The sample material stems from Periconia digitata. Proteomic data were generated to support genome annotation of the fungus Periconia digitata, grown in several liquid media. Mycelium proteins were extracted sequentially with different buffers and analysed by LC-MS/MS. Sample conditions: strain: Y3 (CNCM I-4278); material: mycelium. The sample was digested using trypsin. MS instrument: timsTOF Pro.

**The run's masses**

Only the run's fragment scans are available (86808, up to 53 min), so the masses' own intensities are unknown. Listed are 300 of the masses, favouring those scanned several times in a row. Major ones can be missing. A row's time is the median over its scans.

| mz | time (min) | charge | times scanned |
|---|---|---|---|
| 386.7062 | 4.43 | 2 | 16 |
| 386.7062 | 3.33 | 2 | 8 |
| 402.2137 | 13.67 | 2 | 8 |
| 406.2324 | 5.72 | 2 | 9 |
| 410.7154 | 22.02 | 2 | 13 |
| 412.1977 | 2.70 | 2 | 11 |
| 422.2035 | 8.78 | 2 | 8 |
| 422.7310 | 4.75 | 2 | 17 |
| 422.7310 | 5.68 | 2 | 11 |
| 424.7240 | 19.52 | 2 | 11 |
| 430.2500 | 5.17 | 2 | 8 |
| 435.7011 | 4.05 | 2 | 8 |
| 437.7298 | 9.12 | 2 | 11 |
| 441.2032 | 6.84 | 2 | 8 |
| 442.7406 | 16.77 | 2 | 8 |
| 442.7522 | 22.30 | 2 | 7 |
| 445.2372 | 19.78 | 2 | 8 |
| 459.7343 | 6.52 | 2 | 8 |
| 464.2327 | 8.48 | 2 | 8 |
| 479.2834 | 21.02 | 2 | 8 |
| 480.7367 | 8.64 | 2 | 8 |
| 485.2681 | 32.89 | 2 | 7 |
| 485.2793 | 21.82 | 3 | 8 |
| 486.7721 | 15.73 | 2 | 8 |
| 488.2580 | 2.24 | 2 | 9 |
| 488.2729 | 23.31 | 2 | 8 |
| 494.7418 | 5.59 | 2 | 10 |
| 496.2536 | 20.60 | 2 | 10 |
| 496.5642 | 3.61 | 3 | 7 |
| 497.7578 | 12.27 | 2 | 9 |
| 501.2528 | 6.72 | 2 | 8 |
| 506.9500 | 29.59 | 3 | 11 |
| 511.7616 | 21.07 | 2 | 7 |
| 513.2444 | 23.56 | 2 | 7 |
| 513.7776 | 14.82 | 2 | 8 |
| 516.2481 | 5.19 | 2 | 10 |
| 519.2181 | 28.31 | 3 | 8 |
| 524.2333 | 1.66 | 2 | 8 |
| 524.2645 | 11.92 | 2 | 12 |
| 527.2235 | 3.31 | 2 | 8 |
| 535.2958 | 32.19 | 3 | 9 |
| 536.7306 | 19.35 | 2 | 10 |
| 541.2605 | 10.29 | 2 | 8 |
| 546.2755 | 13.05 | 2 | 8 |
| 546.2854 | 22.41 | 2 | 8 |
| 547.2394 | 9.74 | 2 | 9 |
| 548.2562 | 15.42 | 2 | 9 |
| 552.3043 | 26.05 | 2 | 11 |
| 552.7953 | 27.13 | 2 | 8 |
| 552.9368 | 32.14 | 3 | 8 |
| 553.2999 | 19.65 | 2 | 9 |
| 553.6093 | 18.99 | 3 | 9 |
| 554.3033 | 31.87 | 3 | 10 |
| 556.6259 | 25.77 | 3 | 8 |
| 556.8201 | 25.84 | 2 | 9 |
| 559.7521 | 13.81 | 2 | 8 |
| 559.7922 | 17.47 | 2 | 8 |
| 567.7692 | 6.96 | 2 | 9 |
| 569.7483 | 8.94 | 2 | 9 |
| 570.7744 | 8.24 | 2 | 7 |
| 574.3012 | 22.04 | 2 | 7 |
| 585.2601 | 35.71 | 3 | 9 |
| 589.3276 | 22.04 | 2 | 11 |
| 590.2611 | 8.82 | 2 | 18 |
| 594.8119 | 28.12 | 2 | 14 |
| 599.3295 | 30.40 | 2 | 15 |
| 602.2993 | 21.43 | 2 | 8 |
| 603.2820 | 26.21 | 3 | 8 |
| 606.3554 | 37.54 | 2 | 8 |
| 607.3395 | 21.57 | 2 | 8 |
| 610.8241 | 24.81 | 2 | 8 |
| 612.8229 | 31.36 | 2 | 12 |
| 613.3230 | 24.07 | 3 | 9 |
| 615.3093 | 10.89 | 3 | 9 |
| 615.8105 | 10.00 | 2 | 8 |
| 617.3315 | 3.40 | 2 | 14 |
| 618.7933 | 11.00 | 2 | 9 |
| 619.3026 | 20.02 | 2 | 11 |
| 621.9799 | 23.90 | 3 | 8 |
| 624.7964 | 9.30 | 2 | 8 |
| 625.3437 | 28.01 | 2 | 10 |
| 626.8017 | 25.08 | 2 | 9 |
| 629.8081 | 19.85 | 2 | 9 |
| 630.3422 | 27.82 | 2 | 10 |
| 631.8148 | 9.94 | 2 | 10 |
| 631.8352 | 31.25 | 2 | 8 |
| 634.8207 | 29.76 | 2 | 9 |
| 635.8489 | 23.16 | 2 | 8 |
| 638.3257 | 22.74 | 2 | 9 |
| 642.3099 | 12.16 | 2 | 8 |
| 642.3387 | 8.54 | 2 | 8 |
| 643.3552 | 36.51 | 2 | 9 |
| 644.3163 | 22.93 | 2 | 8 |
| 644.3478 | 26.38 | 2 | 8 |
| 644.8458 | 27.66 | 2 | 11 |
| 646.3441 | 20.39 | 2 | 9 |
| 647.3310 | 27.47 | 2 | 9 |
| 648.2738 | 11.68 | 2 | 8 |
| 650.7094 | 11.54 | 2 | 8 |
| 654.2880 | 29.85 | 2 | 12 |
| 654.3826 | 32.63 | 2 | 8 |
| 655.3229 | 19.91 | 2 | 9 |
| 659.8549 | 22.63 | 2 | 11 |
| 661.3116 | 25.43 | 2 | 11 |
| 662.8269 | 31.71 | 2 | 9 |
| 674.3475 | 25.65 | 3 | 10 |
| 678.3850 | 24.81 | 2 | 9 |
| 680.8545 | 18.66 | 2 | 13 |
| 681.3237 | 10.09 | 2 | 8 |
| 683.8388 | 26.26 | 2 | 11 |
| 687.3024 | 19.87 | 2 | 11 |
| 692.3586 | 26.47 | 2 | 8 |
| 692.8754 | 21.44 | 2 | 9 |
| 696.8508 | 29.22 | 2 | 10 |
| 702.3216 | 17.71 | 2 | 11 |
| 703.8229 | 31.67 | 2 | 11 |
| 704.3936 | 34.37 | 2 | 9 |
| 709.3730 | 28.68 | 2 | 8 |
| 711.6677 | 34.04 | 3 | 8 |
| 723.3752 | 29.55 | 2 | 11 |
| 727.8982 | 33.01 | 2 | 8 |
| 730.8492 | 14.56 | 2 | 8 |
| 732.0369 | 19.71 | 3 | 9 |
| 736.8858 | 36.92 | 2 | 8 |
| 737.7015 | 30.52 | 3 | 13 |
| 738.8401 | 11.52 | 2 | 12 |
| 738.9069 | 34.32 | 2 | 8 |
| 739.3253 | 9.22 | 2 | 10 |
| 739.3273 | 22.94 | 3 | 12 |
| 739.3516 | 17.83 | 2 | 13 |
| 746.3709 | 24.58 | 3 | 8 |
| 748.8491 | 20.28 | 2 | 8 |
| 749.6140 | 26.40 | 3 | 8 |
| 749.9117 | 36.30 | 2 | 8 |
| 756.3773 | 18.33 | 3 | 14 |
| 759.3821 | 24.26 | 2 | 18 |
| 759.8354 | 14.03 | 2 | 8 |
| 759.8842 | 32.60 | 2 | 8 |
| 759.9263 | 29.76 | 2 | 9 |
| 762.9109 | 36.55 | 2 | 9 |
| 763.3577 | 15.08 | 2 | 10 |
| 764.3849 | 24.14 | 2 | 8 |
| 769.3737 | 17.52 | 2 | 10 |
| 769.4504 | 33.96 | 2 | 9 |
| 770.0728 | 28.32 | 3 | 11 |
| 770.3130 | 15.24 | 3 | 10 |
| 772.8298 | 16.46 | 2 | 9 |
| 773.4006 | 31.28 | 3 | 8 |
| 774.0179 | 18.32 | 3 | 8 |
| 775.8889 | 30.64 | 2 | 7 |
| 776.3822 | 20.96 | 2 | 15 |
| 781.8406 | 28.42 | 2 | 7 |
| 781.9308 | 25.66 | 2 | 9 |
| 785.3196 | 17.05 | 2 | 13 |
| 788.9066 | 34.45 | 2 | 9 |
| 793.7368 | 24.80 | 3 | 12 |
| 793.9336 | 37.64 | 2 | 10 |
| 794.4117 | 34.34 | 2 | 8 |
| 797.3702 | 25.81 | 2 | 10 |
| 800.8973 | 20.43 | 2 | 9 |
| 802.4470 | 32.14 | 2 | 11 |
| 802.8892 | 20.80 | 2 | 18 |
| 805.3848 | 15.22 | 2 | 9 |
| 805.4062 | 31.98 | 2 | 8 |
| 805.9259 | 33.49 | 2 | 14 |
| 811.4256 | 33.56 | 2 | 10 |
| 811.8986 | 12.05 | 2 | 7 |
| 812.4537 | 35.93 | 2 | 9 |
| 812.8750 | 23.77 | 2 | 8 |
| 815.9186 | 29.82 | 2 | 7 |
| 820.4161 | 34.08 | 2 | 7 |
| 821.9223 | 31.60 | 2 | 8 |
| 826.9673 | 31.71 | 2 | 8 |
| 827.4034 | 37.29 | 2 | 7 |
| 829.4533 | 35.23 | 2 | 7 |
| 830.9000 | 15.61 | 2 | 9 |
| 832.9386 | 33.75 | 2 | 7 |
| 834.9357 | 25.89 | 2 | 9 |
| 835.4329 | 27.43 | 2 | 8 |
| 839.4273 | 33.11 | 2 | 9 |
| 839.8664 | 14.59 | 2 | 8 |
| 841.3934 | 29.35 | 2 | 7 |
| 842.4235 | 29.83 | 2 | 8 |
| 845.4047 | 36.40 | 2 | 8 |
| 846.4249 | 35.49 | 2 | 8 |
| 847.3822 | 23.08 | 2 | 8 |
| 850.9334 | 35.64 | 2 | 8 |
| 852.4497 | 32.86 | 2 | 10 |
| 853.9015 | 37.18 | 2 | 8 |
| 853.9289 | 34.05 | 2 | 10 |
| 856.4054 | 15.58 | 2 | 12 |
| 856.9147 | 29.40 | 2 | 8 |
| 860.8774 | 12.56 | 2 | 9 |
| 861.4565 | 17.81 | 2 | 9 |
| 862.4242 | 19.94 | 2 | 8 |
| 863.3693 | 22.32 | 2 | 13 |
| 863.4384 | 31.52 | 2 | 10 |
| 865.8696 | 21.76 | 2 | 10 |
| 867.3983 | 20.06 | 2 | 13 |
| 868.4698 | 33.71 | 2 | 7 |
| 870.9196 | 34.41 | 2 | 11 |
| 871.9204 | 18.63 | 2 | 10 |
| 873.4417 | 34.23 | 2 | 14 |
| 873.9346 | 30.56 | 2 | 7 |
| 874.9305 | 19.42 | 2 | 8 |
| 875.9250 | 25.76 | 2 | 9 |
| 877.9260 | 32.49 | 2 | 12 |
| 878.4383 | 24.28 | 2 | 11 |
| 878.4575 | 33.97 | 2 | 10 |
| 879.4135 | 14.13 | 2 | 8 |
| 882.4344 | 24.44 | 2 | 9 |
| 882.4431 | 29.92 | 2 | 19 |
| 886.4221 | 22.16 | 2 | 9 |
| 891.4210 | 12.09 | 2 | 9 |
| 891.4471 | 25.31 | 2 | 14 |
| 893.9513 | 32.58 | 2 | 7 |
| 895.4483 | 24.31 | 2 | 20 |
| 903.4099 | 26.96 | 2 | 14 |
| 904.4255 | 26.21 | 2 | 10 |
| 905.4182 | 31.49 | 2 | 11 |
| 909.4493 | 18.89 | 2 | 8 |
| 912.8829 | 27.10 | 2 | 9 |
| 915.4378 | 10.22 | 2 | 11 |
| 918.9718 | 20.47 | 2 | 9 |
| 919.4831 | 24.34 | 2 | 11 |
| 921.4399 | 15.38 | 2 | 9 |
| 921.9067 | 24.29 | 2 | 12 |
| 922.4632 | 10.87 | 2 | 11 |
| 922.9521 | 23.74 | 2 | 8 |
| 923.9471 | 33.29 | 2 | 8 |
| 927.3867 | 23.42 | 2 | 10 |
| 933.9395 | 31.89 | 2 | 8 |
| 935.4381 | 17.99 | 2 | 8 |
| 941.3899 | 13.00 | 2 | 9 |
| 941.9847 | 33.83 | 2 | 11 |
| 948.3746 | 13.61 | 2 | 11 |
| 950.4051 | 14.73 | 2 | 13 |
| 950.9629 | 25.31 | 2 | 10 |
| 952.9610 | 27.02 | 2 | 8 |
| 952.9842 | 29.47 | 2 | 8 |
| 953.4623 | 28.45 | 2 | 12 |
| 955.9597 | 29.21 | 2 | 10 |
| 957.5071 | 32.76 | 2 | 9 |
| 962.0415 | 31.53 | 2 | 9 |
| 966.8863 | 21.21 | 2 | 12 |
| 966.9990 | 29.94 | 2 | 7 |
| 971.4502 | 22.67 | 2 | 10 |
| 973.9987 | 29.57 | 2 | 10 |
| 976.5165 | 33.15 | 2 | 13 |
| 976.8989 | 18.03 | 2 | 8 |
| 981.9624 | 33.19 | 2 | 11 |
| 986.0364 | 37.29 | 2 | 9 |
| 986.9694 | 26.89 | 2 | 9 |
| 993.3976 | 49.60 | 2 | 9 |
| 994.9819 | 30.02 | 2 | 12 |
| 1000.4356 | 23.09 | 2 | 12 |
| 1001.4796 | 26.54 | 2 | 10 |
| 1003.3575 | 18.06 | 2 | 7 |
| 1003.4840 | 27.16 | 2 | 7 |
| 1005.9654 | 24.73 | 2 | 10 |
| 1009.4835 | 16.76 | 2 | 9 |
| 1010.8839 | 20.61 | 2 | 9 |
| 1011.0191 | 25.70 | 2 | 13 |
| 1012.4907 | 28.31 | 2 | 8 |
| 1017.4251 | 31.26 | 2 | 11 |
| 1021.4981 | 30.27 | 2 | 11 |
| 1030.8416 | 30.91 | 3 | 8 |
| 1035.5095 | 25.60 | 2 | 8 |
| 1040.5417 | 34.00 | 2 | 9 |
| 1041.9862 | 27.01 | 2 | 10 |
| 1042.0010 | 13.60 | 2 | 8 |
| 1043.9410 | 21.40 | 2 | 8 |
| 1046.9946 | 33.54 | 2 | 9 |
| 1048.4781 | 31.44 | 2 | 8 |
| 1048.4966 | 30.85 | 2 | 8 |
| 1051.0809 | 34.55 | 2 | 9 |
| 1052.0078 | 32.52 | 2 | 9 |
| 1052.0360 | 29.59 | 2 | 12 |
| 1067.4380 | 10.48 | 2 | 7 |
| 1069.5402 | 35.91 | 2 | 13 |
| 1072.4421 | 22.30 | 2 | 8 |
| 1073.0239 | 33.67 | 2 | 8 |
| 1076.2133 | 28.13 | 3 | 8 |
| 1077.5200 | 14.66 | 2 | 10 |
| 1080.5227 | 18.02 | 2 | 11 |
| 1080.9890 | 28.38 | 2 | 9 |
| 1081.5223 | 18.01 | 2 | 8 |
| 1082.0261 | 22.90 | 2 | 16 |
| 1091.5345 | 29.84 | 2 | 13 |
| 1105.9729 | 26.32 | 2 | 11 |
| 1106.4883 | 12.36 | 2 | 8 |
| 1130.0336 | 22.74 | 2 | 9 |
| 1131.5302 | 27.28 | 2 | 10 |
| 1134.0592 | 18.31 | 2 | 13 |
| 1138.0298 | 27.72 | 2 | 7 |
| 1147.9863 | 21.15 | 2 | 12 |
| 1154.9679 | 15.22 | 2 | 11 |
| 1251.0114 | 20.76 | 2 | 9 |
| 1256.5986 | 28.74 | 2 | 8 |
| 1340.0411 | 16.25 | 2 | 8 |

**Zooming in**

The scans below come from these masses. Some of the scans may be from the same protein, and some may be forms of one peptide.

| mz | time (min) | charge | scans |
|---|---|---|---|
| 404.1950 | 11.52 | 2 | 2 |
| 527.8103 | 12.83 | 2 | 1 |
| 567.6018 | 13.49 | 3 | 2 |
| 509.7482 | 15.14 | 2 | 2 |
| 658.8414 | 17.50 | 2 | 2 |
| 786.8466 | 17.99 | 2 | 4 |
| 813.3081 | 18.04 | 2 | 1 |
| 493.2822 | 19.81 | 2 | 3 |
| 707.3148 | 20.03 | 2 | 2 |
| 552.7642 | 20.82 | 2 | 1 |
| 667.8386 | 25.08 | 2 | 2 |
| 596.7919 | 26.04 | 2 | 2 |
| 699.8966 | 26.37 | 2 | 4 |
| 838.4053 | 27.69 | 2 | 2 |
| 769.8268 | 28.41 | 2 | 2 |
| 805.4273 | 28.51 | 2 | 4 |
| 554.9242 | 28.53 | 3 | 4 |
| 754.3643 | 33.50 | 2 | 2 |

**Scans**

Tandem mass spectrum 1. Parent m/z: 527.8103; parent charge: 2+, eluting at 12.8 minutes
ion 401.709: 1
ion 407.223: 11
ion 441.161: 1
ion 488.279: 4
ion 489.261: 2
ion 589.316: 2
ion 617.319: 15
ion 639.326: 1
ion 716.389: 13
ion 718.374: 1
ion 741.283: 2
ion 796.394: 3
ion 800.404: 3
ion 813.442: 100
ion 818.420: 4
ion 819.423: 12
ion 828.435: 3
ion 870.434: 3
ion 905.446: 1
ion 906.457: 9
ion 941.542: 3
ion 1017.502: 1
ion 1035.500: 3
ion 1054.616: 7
What each peak is:
mz,ion
488.28,y4
617.32,y5
716.39,y6
813.44,y7
407.22,y7^2
941.54,y8
1054.62,parent
639.33,int PVEAEL
Putative IDs:
1. LKPVEAELR | very strong, 99%
Source protein: GOLD domain-containing protein (PDIGIT_LOCUS3285, A0A9W4XRM8)

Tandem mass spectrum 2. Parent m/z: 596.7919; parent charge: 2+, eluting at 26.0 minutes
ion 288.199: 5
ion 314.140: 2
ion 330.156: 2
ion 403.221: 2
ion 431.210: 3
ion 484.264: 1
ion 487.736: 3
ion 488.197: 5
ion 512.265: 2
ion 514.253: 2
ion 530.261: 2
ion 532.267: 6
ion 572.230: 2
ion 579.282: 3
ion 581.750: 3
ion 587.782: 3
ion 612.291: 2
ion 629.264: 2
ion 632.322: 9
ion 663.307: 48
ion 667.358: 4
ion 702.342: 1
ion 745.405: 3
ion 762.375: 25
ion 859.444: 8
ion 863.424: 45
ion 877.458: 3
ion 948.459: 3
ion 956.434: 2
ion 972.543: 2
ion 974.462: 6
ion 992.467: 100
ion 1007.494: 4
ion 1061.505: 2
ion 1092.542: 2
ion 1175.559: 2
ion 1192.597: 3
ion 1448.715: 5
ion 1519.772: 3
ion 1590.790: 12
What each peak is:
mz,ion
288.20,y2
403.22,y3
532.27,y4
663.31,y5
762.38,y6
863.42,y7
992.47,y8
431.21,b4
514.25,y4-18
974.46,y8-18
487.74,y8-18^2
512.27,b5-18
587.78,parent-18^2
Putative IDs:
1. TVETVMEDIR | very strong, 99%
Source protein: Vacuolar-sorting protein SNF7 (PDIGIT_LOCUS726, A0A9W4U1I2)

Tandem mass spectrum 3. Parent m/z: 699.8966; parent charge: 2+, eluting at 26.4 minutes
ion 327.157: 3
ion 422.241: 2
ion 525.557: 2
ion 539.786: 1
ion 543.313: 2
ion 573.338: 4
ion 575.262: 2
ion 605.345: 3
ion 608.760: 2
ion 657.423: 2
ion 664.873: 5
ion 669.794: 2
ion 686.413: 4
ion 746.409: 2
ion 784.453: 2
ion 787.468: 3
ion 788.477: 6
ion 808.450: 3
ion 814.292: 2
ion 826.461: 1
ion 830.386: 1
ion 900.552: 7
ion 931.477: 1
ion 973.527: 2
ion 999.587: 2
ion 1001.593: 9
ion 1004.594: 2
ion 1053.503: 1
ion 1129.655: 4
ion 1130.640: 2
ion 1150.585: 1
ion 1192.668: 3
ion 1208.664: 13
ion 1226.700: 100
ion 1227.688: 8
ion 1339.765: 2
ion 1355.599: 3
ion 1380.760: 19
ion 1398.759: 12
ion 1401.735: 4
What each peak is:
mz,ion
787.47,y6
900.55,y7
Putative IDs:
1. QQLELLNKREK | weak, 55%
Source protein: Vacuolar-sorting protein SNF7 (PDIGIT_LOCUS726, A0A9W4U1I2), if the peptide is right

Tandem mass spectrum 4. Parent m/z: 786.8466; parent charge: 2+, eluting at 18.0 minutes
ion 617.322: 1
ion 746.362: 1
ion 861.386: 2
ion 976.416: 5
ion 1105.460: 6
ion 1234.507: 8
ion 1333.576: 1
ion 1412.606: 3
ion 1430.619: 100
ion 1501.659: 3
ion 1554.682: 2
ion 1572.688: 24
What each peak is:
mz,ion
617.32,y5
746.36,y6
861.39,y7
976.42,y8
1105.46,y9
1234.51,y10
1333.58,y11
1430.62,y12
1501.66,y13
1412.61,y12-18
1572.69,parent
Putative IDs:
1. AAPVEEDDEEAELR | very strong, 99%
Source protein: Vacuolar-sorting protein SNF7 (PDIGIT_LOCUS726, A0A9W4U1I2)

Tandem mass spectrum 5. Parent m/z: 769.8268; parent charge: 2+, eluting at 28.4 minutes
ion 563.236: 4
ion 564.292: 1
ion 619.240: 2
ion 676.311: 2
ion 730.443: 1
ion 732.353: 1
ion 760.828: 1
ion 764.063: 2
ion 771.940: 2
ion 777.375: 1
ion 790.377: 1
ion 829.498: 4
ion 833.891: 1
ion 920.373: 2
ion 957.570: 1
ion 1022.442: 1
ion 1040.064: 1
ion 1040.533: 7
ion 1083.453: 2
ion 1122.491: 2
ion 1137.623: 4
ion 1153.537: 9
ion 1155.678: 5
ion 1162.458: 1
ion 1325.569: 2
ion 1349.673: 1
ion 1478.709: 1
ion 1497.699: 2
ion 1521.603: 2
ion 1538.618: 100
What each peak is:
mz,ion
777.38,y7
1122.49,y10
760.83,parent-18^2
Putative IDs:
1. SDDVTDEMLDEAAK | weak, 60%
Source protein: N-acetyltransferase domain-containing protein (PDIGIT_LOCUS15526, A0A9W4XXB4), if the peptide is right

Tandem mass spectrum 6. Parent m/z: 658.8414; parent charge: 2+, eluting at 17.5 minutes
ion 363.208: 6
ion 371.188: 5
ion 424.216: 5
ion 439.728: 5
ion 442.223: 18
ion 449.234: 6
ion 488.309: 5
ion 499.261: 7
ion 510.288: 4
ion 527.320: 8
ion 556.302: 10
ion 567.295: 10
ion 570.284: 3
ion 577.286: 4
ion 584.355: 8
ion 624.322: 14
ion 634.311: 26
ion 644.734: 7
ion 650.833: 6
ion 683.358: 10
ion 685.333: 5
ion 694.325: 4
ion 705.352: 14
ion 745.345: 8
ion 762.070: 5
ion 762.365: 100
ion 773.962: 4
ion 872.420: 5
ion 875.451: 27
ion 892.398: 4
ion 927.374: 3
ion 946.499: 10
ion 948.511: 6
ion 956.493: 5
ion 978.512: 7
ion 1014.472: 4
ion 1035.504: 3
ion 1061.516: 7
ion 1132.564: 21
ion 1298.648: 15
What each peak is:
mz,ion
449.23,y4
577.29,y5
634.31,y6
705.35,y7
762.37,y8
875.45,y9
946.50,y10
1061.52,y11
1132.56,y12
371.19,b4
442.22,b5
683.36,b8
745.35,y8-17
424.22,b5-18
Putative IDs:
1. ALADALGAGQSQSK | very strong, 99%
Source protein: FAD-binding FR-type domain-containing protein (PDIGIT_LOCUS12503, A0A9W4URA4)

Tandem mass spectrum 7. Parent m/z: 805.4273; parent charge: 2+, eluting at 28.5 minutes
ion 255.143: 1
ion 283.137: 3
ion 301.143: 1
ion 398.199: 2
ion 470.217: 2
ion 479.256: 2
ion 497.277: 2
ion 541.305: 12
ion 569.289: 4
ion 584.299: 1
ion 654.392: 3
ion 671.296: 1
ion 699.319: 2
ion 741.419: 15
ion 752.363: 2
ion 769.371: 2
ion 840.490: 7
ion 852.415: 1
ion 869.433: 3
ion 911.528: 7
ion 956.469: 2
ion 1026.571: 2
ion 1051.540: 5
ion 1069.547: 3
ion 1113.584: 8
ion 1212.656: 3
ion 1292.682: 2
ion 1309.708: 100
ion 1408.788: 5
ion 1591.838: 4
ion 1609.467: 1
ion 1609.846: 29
What each peak is:
mz,ion
541.31,y5
654.39,y6
741.42,y7
840.49,y8
911.53,y9
1026.57,y10
1113.58,y11
1212.66,y12
1309.71,y13
1408.79,y14
398.20,b5
497.28,b6
584.30,b7
699.32,b8
869.43,b10
956.47,b11
1069.55,b12
255.14,y2-17
1292.68,y13-17
283.14,b4-18
479.26,b6-18
752.36,b9-18
1051.54,b12-18
1609.85,parent
569.29,int PVSDAV
Putative IDs:
1. GGSVPVSDAVSLPTAPR | very strong, 99%
Source protein: Vacuolar-sorting protein SNF7 (PDIGIT_LOCUS726, A0A9W4U1I2)

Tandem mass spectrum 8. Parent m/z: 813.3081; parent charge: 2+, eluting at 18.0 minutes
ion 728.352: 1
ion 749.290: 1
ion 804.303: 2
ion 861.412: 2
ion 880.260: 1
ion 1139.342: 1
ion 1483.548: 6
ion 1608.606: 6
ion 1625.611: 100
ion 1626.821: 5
What each peak is:
mz,ion
861.41,y7
1483.55,y12
880.26,b8
728.35,y6-18
804.30,parent-18^2
1625.61,parent
Putative IDs:
1. AAPVEEDDEEAELR and an iron(III) ion in place of three protons (+52.911 Da), position not fixed by the fragments | weak, 40%
Source protein: Vacuolar-sorting protein SNF7 (PDIGIT_LOCUS726, A0A9W4U1I2), if the peptide is right

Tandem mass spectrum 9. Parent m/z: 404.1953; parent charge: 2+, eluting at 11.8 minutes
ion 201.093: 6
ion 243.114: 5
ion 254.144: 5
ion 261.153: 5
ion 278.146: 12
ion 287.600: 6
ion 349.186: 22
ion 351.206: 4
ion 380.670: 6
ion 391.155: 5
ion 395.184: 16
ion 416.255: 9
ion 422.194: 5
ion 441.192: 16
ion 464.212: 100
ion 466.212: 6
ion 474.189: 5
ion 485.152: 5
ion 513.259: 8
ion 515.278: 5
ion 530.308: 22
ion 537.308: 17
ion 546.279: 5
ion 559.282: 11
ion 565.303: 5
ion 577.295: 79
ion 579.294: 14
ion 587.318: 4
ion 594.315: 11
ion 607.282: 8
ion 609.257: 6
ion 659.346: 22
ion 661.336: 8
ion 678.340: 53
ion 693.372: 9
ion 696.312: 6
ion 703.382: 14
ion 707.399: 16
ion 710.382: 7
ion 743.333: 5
What each peak is:
mz,ion
349.19,y3
464.21,y4
577.30,y5
678.34,y6
559.28,y5-18
441.19,b4-18
Putative IDs:
1. ETLDAMK | weak, 50%
Source protein: Vacuolar-sorting protein SNF7 (PDIGIT_LOCUS726, A0A9W4U1I2), if the peptide is right

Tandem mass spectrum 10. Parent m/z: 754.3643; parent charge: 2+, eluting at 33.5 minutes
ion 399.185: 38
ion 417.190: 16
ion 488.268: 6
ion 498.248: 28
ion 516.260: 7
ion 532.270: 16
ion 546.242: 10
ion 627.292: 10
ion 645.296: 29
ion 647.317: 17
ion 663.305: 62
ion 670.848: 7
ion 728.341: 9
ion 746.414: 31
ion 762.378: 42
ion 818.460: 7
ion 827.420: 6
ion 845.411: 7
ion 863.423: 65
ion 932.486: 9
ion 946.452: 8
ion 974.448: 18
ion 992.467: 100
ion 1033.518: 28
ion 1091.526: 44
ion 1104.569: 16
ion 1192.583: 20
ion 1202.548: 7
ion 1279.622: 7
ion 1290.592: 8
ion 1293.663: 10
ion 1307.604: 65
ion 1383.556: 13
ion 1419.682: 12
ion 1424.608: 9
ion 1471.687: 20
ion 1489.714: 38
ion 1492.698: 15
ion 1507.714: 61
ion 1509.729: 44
Relative to scan 2, the neutral mass is about 315.14 Da heavier. The peaks in common include scan 2's y4, y5, y6, y7 and y8.
What each peak is:
mz,ion
532.27,y4
663.31,y5
762.38,y6
863.42,y7
992.47,y8
1091.53,y9
1192.58,y10
1307.60,y11
417.19,b4
516.26,b5
845.41,b8
645.30,y5-18
974.45,y8-18
1290.59,y11-17
399.19,b4-18
498.25,b5-18
627.29,b6-18
728.34,b7-18
827.42,b8-18
488.27,a5
1507.71,parent
Putative IDs:
1. TVDTVETVMEDIR | very strong, 99%
Source protein: Vacuolar-sorting protein SNF7 (PDIGIT_LOCUS726, A0A9W4U1I2)

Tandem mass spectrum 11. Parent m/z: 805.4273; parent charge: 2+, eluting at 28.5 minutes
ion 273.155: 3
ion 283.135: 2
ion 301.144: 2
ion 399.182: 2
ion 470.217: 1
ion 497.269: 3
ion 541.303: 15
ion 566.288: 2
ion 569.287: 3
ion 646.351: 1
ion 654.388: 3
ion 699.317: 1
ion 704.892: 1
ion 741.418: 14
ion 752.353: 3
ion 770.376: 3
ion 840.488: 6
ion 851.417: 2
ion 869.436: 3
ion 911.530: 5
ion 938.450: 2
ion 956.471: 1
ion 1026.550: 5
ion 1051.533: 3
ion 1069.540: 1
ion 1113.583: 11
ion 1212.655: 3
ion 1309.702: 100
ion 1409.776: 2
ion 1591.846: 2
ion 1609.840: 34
The same precursor as scan 7 and at about the same time. Recurring here: that scan's y6, y7, y8, y9, y10, y11, y12 and y13.
What each peak is:
mz,ion
541.30,y5
654.39,y6
741.42,y7
840.49,y8
911.53,y9
1026.55,y10
1113.58,y11
1212.66,y12
1309.70,y13
704.89,y14^2
301.14,b4
497.27,b6
699.32,b8
770.38,b9
869.44,b10
956.47,b11
1069.54,b12
646.35,y13-18^2
283.14,b4-18
566.29,b7-18
752.35,b9-18
851.42,b10-18
938.45,b11-18
1051.53,b12-18
273.16,a4
1609.84,parent
399.18,int PVSD
569.29,int PVSDAV
Putative IDs:
1. GGSVPVSDAVSLPTAPR | very strong, 99%
Source protein: Vacuolar-sorting protein SNF7 (PDIGIT_LOCUS726, A0A9W4U1I2)

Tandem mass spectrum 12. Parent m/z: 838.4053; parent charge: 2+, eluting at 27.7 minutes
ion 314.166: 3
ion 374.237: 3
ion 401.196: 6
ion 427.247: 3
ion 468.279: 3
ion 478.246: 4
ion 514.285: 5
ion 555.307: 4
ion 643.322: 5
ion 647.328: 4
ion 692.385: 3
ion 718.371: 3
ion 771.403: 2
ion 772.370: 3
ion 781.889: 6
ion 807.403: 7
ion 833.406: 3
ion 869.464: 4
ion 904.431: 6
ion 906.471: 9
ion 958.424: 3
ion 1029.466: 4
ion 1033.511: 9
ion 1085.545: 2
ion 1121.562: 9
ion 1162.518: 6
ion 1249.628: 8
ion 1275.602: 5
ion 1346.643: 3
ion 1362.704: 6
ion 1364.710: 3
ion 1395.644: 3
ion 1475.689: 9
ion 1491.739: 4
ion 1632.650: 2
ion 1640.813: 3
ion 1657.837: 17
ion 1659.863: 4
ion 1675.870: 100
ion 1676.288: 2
What each peak is:
mz,ion
374.24,y3
647.33,y6
718.37,y7
833.41,y8
904.43,y9
1162.52,y11
1275.60,y12
1346.64,y13
1475.69,y14
401.20,b4
514.29,b5
643.32,b6
772.37,b7
958.42,b9
1029.47,b10
Putative IDs:
1. SLEALEEADASGELNK | very strong, 99%
Source protein: Uncharacterized protein (PDIGIT_LOCUS1530, A0A9W4U524)

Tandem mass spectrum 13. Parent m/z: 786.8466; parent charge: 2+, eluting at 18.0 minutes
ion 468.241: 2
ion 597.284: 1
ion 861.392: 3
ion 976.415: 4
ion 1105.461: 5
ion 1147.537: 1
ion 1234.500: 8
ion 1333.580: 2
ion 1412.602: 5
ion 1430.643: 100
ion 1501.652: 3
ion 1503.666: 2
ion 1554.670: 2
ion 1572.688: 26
Same precursor as scan 4 and at about the same time. Shared peaks include scan 4's y7, y8, y9, y10, y11, y12 and y13.
What each peak is:
mz,ion
861.39,y7
976.42,y8
1105.46,y9
1234.50,y10
1333.58,y11
1430.64,y12
1501.65,y13
468.24,b5
597.28,b6
1412.60,y12-18
1572.69,parent
Putative IDs:
1. AAPVEEDDEEAELR | very strong, 99%
Source protein: Vacuolar-sorting protein SNF7 (PDIGIT_LOCUS726, A0A9W4U1I2)

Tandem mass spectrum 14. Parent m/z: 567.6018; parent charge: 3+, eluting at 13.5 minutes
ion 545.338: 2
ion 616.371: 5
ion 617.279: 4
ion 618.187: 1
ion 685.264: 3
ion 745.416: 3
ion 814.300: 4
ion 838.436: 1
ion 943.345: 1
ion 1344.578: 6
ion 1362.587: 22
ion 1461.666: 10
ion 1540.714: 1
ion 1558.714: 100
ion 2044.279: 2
Relative to scan 4, this peptide measures about 128.10 Da heavier. Shifted by that mass: scan 4's y5 to 745.42 (y6 here), y10 to 1362.59 (y11 here), y11 to 1461.67 (y12 here), y12 to 1558.71 (y13 here).
What each peak is:
mz,ion
545.34,y4
616.37,y5
745.42,y6
617.28,y10^2
1362.59,y11
1461.67,y12
1558.71,y13
1344.58,y11-18
1540.71,y13-18
685.26,int PVEEDD
Putative IDs:
1. AAPVEEDDEEAELRK | very strong, 99%
Source protein: Vacuolar-sorting protein SNF7 (PDIGIT_LOCUS726, A0A9W4U1I2)

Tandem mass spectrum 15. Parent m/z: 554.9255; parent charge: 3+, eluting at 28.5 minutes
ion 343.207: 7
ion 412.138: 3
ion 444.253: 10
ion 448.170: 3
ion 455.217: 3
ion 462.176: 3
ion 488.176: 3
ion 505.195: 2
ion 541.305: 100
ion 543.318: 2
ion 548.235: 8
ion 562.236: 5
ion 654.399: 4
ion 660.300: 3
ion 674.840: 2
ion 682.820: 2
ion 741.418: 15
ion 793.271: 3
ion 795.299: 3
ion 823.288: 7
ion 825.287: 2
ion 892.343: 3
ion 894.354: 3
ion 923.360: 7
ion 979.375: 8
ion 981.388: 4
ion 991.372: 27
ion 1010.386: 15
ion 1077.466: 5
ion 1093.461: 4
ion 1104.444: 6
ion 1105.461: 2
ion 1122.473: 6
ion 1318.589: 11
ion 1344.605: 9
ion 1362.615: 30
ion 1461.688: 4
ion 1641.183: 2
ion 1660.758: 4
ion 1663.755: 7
Compared with scan 7, the neutral mass is about 52.91 Da heavier. Shared peaks include scan 7's y5, y6 and y7. Moved by the same mass: scan 7's b12 to 1122.47, y13 to 1362.62, y14 to 1461.69.
What each peak is:
mz,ion
343.21,y3
444.25,y4
541.31,y5
654.40,y6
741.42,y7
1362.62,y13
1461.69,y14
823.29,b9
1122.47,b12
1344.61,y13-18
991.37,b11-18
1104.44,b12-18
Putative IDs:
1. GGSVPVSDAVSLPTAPR with an iron(III) ion in place of three protons (+52.911 Da) (unlocalised) | strong, 90%
Source protein: Vacuolar-sorting protein SNF7 (PDIGIT_LOCUS726, A0A9W4U1I2)

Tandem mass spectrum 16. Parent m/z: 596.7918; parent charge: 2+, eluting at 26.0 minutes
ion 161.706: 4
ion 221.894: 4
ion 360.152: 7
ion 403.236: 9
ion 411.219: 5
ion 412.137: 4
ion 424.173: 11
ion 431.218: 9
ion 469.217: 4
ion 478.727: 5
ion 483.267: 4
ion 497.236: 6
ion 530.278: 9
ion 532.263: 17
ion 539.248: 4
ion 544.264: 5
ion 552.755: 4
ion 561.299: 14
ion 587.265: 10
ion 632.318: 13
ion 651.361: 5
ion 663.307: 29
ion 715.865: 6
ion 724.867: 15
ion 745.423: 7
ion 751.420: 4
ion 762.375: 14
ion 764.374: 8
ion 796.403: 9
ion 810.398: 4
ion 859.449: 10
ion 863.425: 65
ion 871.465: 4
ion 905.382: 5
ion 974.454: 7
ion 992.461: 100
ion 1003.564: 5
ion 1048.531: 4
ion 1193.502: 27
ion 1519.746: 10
Same precursor as scan 2 and at about the same time. The peaks in common include that scan's b4, y4, y5, y6, y7 and y8.
What each peak is:
mz,ion
532.26,y4
663.31,y5
762.38,y6
863.43,y7
992.46,y8
431.22,b4
530.28,b5
905.38,b8
974.45,y8-18
Putative IDs:
1. TVETVMEDIR | very strong, 99%
Source protein: Vacuolar-sorting protein SNF7 (PDIGIT_LOCUS726, A0A9W4U1I2)

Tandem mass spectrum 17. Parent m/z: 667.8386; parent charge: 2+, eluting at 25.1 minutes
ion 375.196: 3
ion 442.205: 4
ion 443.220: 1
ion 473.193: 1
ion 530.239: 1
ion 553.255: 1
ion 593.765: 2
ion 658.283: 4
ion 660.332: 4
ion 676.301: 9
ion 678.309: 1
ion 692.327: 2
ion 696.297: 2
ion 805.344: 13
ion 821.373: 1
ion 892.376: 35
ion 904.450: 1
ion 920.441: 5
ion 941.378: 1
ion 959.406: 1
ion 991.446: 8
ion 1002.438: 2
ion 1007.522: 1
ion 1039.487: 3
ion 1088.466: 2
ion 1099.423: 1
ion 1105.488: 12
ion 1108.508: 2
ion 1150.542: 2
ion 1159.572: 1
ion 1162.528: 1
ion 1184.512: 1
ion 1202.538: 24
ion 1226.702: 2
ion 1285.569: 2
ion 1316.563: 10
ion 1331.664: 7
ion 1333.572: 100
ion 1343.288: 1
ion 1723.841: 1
What each peak is: no assignments
Putative IDs: no confident match

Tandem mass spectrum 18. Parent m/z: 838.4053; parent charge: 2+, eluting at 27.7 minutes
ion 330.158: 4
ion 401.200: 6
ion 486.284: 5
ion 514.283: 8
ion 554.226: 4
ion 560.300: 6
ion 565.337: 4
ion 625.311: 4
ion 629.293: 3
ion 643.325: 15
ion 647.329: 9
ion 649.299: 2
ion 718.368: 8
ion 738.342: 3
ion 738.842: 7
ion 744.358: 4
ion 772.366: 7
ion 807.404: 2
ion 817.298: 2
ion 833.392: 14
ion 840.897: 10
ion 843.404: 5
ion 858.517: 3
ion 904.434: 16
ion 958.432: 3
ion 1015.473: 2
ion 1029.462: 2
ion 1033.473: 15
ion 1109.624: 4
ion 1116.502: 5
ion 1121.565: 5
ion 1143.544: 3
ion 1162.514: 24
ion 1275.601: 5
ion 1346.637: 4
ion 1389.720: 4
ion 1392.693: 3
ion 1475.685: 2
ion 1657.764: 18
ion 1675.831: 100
Same precursor as scan 12 and at about the same time. The peaks in common include scan 12's y6, y7, y8, y9, y11, y12, y13 and y14.
What each peak is:
mz,ion
560.30,y5
647.33,y6
718.37,y7
833.39,y8
904.43,y9
1033.47,y10
1162.51,y11
1275.60,y12
1346.64,y13
1475.69,y14
738.34,y14^2
401.20,b4
514.28,b5
643.33,b6
772.37,b7
843.40,b8
958.43,b9
1029.46,b10
1116.50,b11
629.29,y12-18^2
625.31,b6-18
Putative IDs:
1. SLEALEEADASGELNK | very strong, 99%
Source protein: Uncharacterized protein (PDIGIT_LOCUS1530, A0A9W4U524)

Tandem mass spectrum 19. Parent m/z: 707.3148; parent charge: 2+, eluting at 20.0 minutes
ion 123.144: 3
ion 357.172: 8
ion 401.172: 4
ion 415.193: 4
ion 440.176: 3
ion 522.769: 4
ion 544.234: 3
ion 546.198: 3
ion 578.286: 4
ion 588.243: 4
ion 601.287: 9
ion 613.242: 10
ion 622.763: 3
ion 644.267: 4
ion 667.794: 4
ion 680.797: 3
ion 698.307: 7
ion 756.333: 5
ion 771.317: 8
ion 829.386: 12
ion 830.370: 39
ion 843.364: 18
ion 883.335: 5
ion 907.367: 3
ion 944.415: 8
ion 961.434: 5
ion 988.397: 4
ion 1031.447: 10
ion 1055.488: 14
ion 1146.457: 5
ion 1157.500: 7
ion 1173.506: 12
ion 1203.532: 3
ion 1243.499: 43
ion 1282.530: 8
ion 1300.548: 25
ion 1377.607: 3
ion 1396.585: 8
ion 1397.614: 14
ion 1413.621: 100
What each peak is:
mz,ion
756.33,y7
843.36,y8
944.42,y9
1031.45,y10
1146.46,y11
1300.55,y13
1157.50,b12
1282.53,y13-18
698.31,parent-18^2
1413.62,parent
Putative IDs:
1. IGPDSTSMDGPVTH | very strong, 99%
Source protein: Uncharacterized protein (PDIGIT_LOCUS1530, A0A9W4U524)

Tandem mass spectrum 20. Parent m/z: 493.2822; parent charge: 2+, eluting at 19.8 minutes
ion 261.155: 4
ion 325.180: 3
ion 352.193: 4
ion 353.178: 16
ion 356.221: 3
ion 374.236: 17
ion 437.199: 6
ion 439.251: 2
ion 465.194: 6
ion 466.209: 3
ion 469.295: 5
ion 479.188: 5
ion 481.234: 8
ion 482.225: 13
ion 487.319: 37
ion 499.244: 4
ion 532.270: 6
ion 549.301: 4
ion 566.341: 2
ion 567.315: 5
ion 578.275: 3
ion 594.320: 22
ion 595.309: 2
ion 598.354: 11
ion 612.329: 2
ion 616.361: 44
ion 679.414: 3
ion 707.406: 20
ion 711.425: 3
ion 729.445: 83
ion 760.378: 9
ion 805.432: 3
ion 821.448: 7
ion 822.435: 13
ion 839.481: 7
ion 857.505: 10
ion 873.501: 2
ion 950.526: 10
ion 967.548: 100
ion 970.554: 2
What each peak is:
mz,ion
261.16,y2
374.24,y3
487.32,y4
616.36,y5
729.45,y6
857.51,y7
499.24,b4
612.33,b5
598.35,y5-18
356.22,y6-18^2
352.19,b3-18
353.18,b3-17
481.23,b4-18
482.23,b4-17
594.32,b5-18
595.31,b5-17
707.41,b6-18
821.45,b7-18
822.44,b7-17
469.30,int LELL
Putative IDs:
1. QQLELLNK | very strong, 99%
Source protein: Vacuolar-sorting protein SNF7 (PDIGIT_LOCUS726, A0A9W4U1I2)

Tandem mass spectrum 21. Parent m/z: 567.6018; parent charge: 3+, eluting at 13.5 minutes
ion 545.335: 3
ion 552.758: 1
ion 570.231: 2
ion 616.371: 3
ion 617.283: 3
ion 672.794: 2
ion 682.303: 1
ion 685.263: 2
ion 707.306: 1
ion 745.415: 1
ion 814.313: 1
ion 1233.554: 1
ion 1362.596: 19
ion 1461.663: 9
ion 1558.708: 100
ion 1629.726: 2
The same precursor as scan 14 and at about the same time. The peaks in common include scan 14's y4, y5, y6, y10^2, y11, y12 and y13.
What each peak is:
mz,ion
545.34,y4
616.37,y5
745.42,y6
552.76,y9^2
1233.55,y10
617.28,y10^2
1362.60,y11
1461.66,y12
1558.71,y13
1629.73,y14
672.79,y11-18^2
685.26,int PVEEDD
Putative IDs:
1. AAPVEEDDEEAELRK | very strong, 99%
Source protein: Vacuolar-sorting protein SNF7 (PDIGIT_LOCUS726, A0A9W4U1I2)

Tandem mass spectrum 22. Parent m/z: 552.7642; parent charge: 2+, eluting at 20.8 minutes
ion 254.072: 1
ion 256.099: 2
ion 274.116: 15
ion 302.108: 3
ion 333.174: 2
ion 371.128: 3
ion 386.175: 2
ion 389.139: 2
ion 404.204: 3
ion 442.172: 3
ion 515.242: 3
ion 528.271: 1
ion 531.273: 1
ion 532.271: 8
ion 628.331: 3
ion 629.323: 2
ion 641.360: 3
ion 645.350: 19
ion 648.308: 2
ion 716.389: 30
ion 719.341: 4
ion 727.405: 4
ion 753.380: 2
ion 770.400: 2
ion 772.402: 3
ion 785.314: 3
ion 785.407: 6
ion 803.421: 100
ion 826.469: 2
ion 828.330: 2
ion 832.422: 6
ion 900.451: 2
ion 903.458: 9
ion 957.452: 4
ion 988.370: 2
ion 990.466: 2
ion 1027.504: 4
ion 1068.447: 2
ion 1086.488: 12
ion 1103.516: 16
What each peak is:
mz,ion
333.17,y3
404.20,y4
532.27,y5
645.35,y6
716.39,y7
803.42,y8
302.11,b2
389.14,b3
515.24,y5-17
628.33,y6-17
785.41,y8-18
371.13,b3-18
442.17,b4-18
274.12,a2
Putative IDs:
1. DWSAIQAGEK | very strong, 99%
Source protein: GOLD domain-containing protein (PDIGIT_LOCUS3285, A0A9W4XRM8)

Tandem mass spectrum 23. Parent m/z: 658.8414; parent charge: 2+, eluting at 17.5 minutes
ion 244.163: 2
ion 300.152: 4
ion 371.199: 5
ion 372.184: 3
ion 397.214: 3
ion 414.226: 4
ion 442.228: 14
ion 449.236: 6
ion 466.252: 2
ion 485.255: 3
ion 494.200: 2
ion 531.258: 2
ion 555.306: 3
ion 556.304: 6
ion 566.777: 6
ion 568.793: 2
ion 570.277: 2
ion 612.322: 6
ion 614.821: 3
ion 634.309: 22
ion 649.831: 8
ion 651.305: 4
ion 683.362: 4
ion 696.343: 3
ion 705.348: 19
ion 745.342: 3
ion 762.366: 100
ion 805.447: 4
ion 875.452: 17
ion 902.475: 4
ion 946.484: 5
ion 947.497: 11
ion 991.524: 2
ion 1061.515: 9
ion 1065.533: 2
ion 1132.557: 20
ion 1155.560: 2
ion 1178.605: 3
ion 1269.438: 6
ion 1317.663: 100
Same precursor as scan 6 and at about the same time. The peaks in common include that scan's y4, y6, y7, y8, y9, y10, y11 and y12.
What each peak is:
mz,ion
449.24,y4
634.31,y6
705.35,y7
762.37,y8
875.45,y9
946.48,y10
1061.52,y11
531.26,y11^2
1132.56,y12
566.78,y12^2
371.20,b4
442.23,b5
555.31,b6
612.32,b7
683.36,b8
745.34,y8-17
614.82,y13-17^2
1065.53,b12-18
649.83,parent-18^2
300.15,int LAD
Putative IDs:
1. ALADALGAGQSQSK | very strong, 99%
Source protein: FAD-binding FR-type domain-containing protein (PDIGIT_LOCUS12503, A0A9W4URA4)

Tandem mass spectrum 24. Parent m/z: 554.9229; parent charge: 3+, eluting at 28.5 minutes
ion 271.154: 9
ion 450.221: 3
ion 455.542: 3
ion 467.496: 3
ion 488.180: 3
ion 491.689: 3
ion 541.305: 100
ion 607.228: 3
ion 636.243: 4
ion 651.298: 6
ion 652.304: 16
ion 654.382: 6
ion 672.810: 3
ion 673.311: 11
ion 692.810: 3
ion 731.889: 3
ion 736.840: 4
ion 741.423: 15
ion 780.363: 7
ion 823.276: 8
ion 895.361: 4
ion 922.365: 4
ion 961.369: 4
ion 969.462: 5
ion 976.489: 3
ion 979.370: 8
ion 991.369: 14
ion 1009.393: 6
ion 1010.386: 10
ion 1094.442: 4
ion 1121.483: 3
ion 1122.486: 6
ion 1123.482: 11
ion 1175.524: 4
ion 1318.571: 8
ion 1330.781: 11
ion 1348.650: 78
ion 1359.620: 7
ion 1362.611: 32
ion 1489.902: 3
What each peak is:
mz,ion
541.31,y5
271.15,y5^2
654.38,y6
741.42,y7
1362.61,y13
823.28,b9
922.37,b10
1009.39,b11
1122.49,b12
672.81,y13-18^2
673.31,y13-17^2
991.37,b11-18
Putative IDs:
1. GGSVPVSDAVSLPTAPR with an iron(III) ion in place of three protons (+52.911 Da) (unlocalised) | weak, 40%
Source protein: Vacuolar-sorting protein SNF7 (PDIGIT_LOCUS726, A0A9W4U1I2), if the peptide is right

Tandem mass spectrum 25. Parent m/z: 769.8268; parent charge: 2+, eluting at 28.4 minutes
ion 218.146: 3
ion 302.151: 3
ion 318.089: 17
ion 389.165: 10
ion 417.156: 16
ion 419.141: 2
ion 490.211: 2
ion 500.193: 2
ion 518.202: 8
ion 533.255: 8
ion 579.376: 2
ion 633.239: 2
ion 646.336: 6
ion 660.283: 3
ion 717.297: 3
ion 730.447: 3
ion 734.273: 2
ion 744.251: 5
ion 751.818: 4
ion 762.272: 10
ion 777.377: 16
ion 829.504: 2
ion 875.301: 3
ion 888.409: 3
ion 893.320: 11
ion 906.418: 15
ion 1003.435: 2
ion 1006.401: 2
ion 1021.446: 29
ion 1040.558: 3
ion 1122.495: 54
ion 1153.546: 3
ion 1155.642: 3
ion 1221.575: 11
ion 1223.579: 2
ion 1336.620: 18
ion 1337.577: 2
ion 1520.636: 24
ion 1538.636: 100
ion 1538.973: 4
What each peak is:
mz,ion
218.15,y2
533.26,y5
646.34,y6
777.38,y7
906.42,y8
1021.45,y9
1122.50,y10
1221.58,y11
1336.62,y12
318.09,b3
417.16,b4
518.20,b5
633.24,b6
762.27,b7
893.32,b8
1006.40,b9
888.41,y8-18
1003.44,y9-18
660.28,y12-17^2
717.30,y13-18^2
500.19,b5-18
875.30,b8-18
389.17,a4
490.21,a5
1538.64,parent
Putative IDs:
1. SDDVTDEMLDEAAK | very strong, 99%
Source protein: N-acetyltransferase domain-containing protein (PDIGIT_LOCUS15526, A0A9W4XXB4)

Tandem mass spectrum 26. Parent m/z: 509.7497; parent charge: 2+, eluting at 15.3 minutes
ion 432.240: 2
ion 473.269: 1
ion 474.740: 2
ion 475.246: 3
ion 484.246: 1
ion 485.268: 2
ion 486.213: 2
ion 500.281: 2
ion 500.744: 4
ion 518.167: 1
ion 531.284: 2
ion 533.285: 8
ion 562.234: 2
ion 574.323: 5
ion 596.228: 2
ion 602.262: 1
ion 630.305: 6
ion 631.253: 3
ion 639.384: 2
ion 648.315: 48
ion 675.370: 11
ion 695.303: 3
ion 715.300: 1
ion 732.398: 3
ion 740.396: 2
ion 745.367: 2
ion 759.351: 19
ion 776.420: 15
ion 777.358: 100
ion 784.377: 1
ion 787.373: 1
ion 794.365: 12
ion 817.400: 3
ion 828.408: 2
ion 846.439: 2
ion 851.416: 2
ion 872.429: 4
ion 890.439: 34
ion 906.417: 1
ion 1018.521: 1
What each peak is:
mz,ion
432.24,y4
533.29,y5
648.32,y6
777.36,y7
890.44,y8
486.21,b5
630.31,y6-18
759.35,y7-18
872.43,y8-18
500.74,parent-18^2
Putative IDs:
1. GALEDTDGLK | very strong, 99%
Source protein: Uncharacterized protein (PDIGIT_LOCUS1530, A0A9W4U524)

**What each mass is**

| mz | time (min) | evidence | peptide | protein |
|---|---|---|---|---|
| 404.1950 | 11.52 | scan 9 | ETLDAMK (uncertain) | Vacuolar-sorting protein SNF7 (A0A9W4U1I2), if the peptide is right |
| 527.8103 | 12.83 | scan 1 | LKPVEAELR | GOLD domain-containing protein (A0A9W4XRM8) |
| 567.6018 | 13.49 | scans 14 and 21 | AAPVEEDDEEAELRK | Vacuolar-sorting protein SNF7 (A0A9W4U1I2) |
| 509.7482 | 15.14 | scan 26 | GALEDTDGLK | Uncharacterized protein (A0A9W4U524) |
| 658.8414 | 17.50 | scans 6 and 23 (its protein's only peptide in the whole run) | ALADALGAGQSQSK | FAD-binding FR-type domain-containing protein (A0A9W4URA4) (rests on one peptide) |
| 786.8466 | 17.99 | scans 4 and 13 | AAPVEEDDEEAELR | Vacuolar-sorting protein SNF7 (A0A9W4U1I2) |
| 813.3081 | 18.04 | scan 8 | AAPVEEDDEEAELR and an iron(III) ion in place of three protons (+52.911 Da), position not fixed by the fragments (only a guess) | Vacuolar-sorting protein SNF7 (A0A9W4U1I2), if the peptide is right |
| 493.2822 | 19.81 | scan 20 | QQLELLNK | Vacuolar-sorting protein SNF7 (A0A9W4U1I2) |
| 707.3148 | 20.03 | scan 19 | IGPDSTSMDGPVTH | Uncharacterized protein (A0A9W4U524) |
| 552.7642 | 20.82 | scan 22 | DWSAIQAGEK | GOLD domain-containing protein (A0A9W4XRM8) |
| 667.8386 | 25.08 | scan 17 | unknown | - |
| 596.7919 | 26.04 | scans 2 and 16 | TVETVMEDIR | Vacuolar-sorting protein SNF7 (A0A9W4U1I2) |
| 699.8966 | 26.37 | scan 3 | QQLELLNKREK (uncertain) | Vacuolar-sorting protein SNF7 (A0A9W4U1I2), if the peptide is right |
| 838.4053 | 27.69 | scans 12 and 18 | SLEALEEADASGELNK | Uncharacterized protein (A0A9W4U524) |
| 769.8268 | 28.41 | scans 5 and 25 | SDDVTDEMLDEAAK | N-acetyltransferase domain-containing protein (A0A9W4XXB4) |
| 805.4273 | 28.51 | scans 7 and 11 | GGSVPVSDAVSLPTAPR | Vacuolar-sorting protein SNF7 (A0A9W4U1I2) |
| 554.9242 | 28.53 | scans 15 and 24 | GGSVPVSDAVSLPTAPR plus an iron(III) ion in place of three protons (+52.911 Da), site not determined | Vacuolar-sorting protein SNF7 (A0A9W4U1I2) |
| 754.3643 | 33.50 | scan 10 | TVDTVETVMEDIR | Vacuolar-sorting protein SNF7 (A0A9W4U1I2) |

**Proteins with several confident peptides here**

- Scans 1 and 22: 2 peptides of GOLD domain-containing protein (PDIGIT_LOCUS3285, A0A9W4XRM8). These scans cover residues 136-154 of its 220 residues.
- Scans 2, 4, 7, 10, 11, 13, 14, 15, 16, 20 and 21: 6 peptides of Vacuolar-sorting protein SNF7 (PDIGIT_LOCUS726, A0A9W4U1I2). These scans cover residues 28-35, 123-135, 179-195 and 206-220 of its 227 residues. Scans 3, 8, 9 and 24 may belong here too.
- Scans 12, 18, 19 and 26: 3 peptides of Uncharacterized protein (PDIGIT_LOCUS1530, A0A9W4U524). These scans cover residues 90-105, 112-125 and 153-162 of its 187 residues.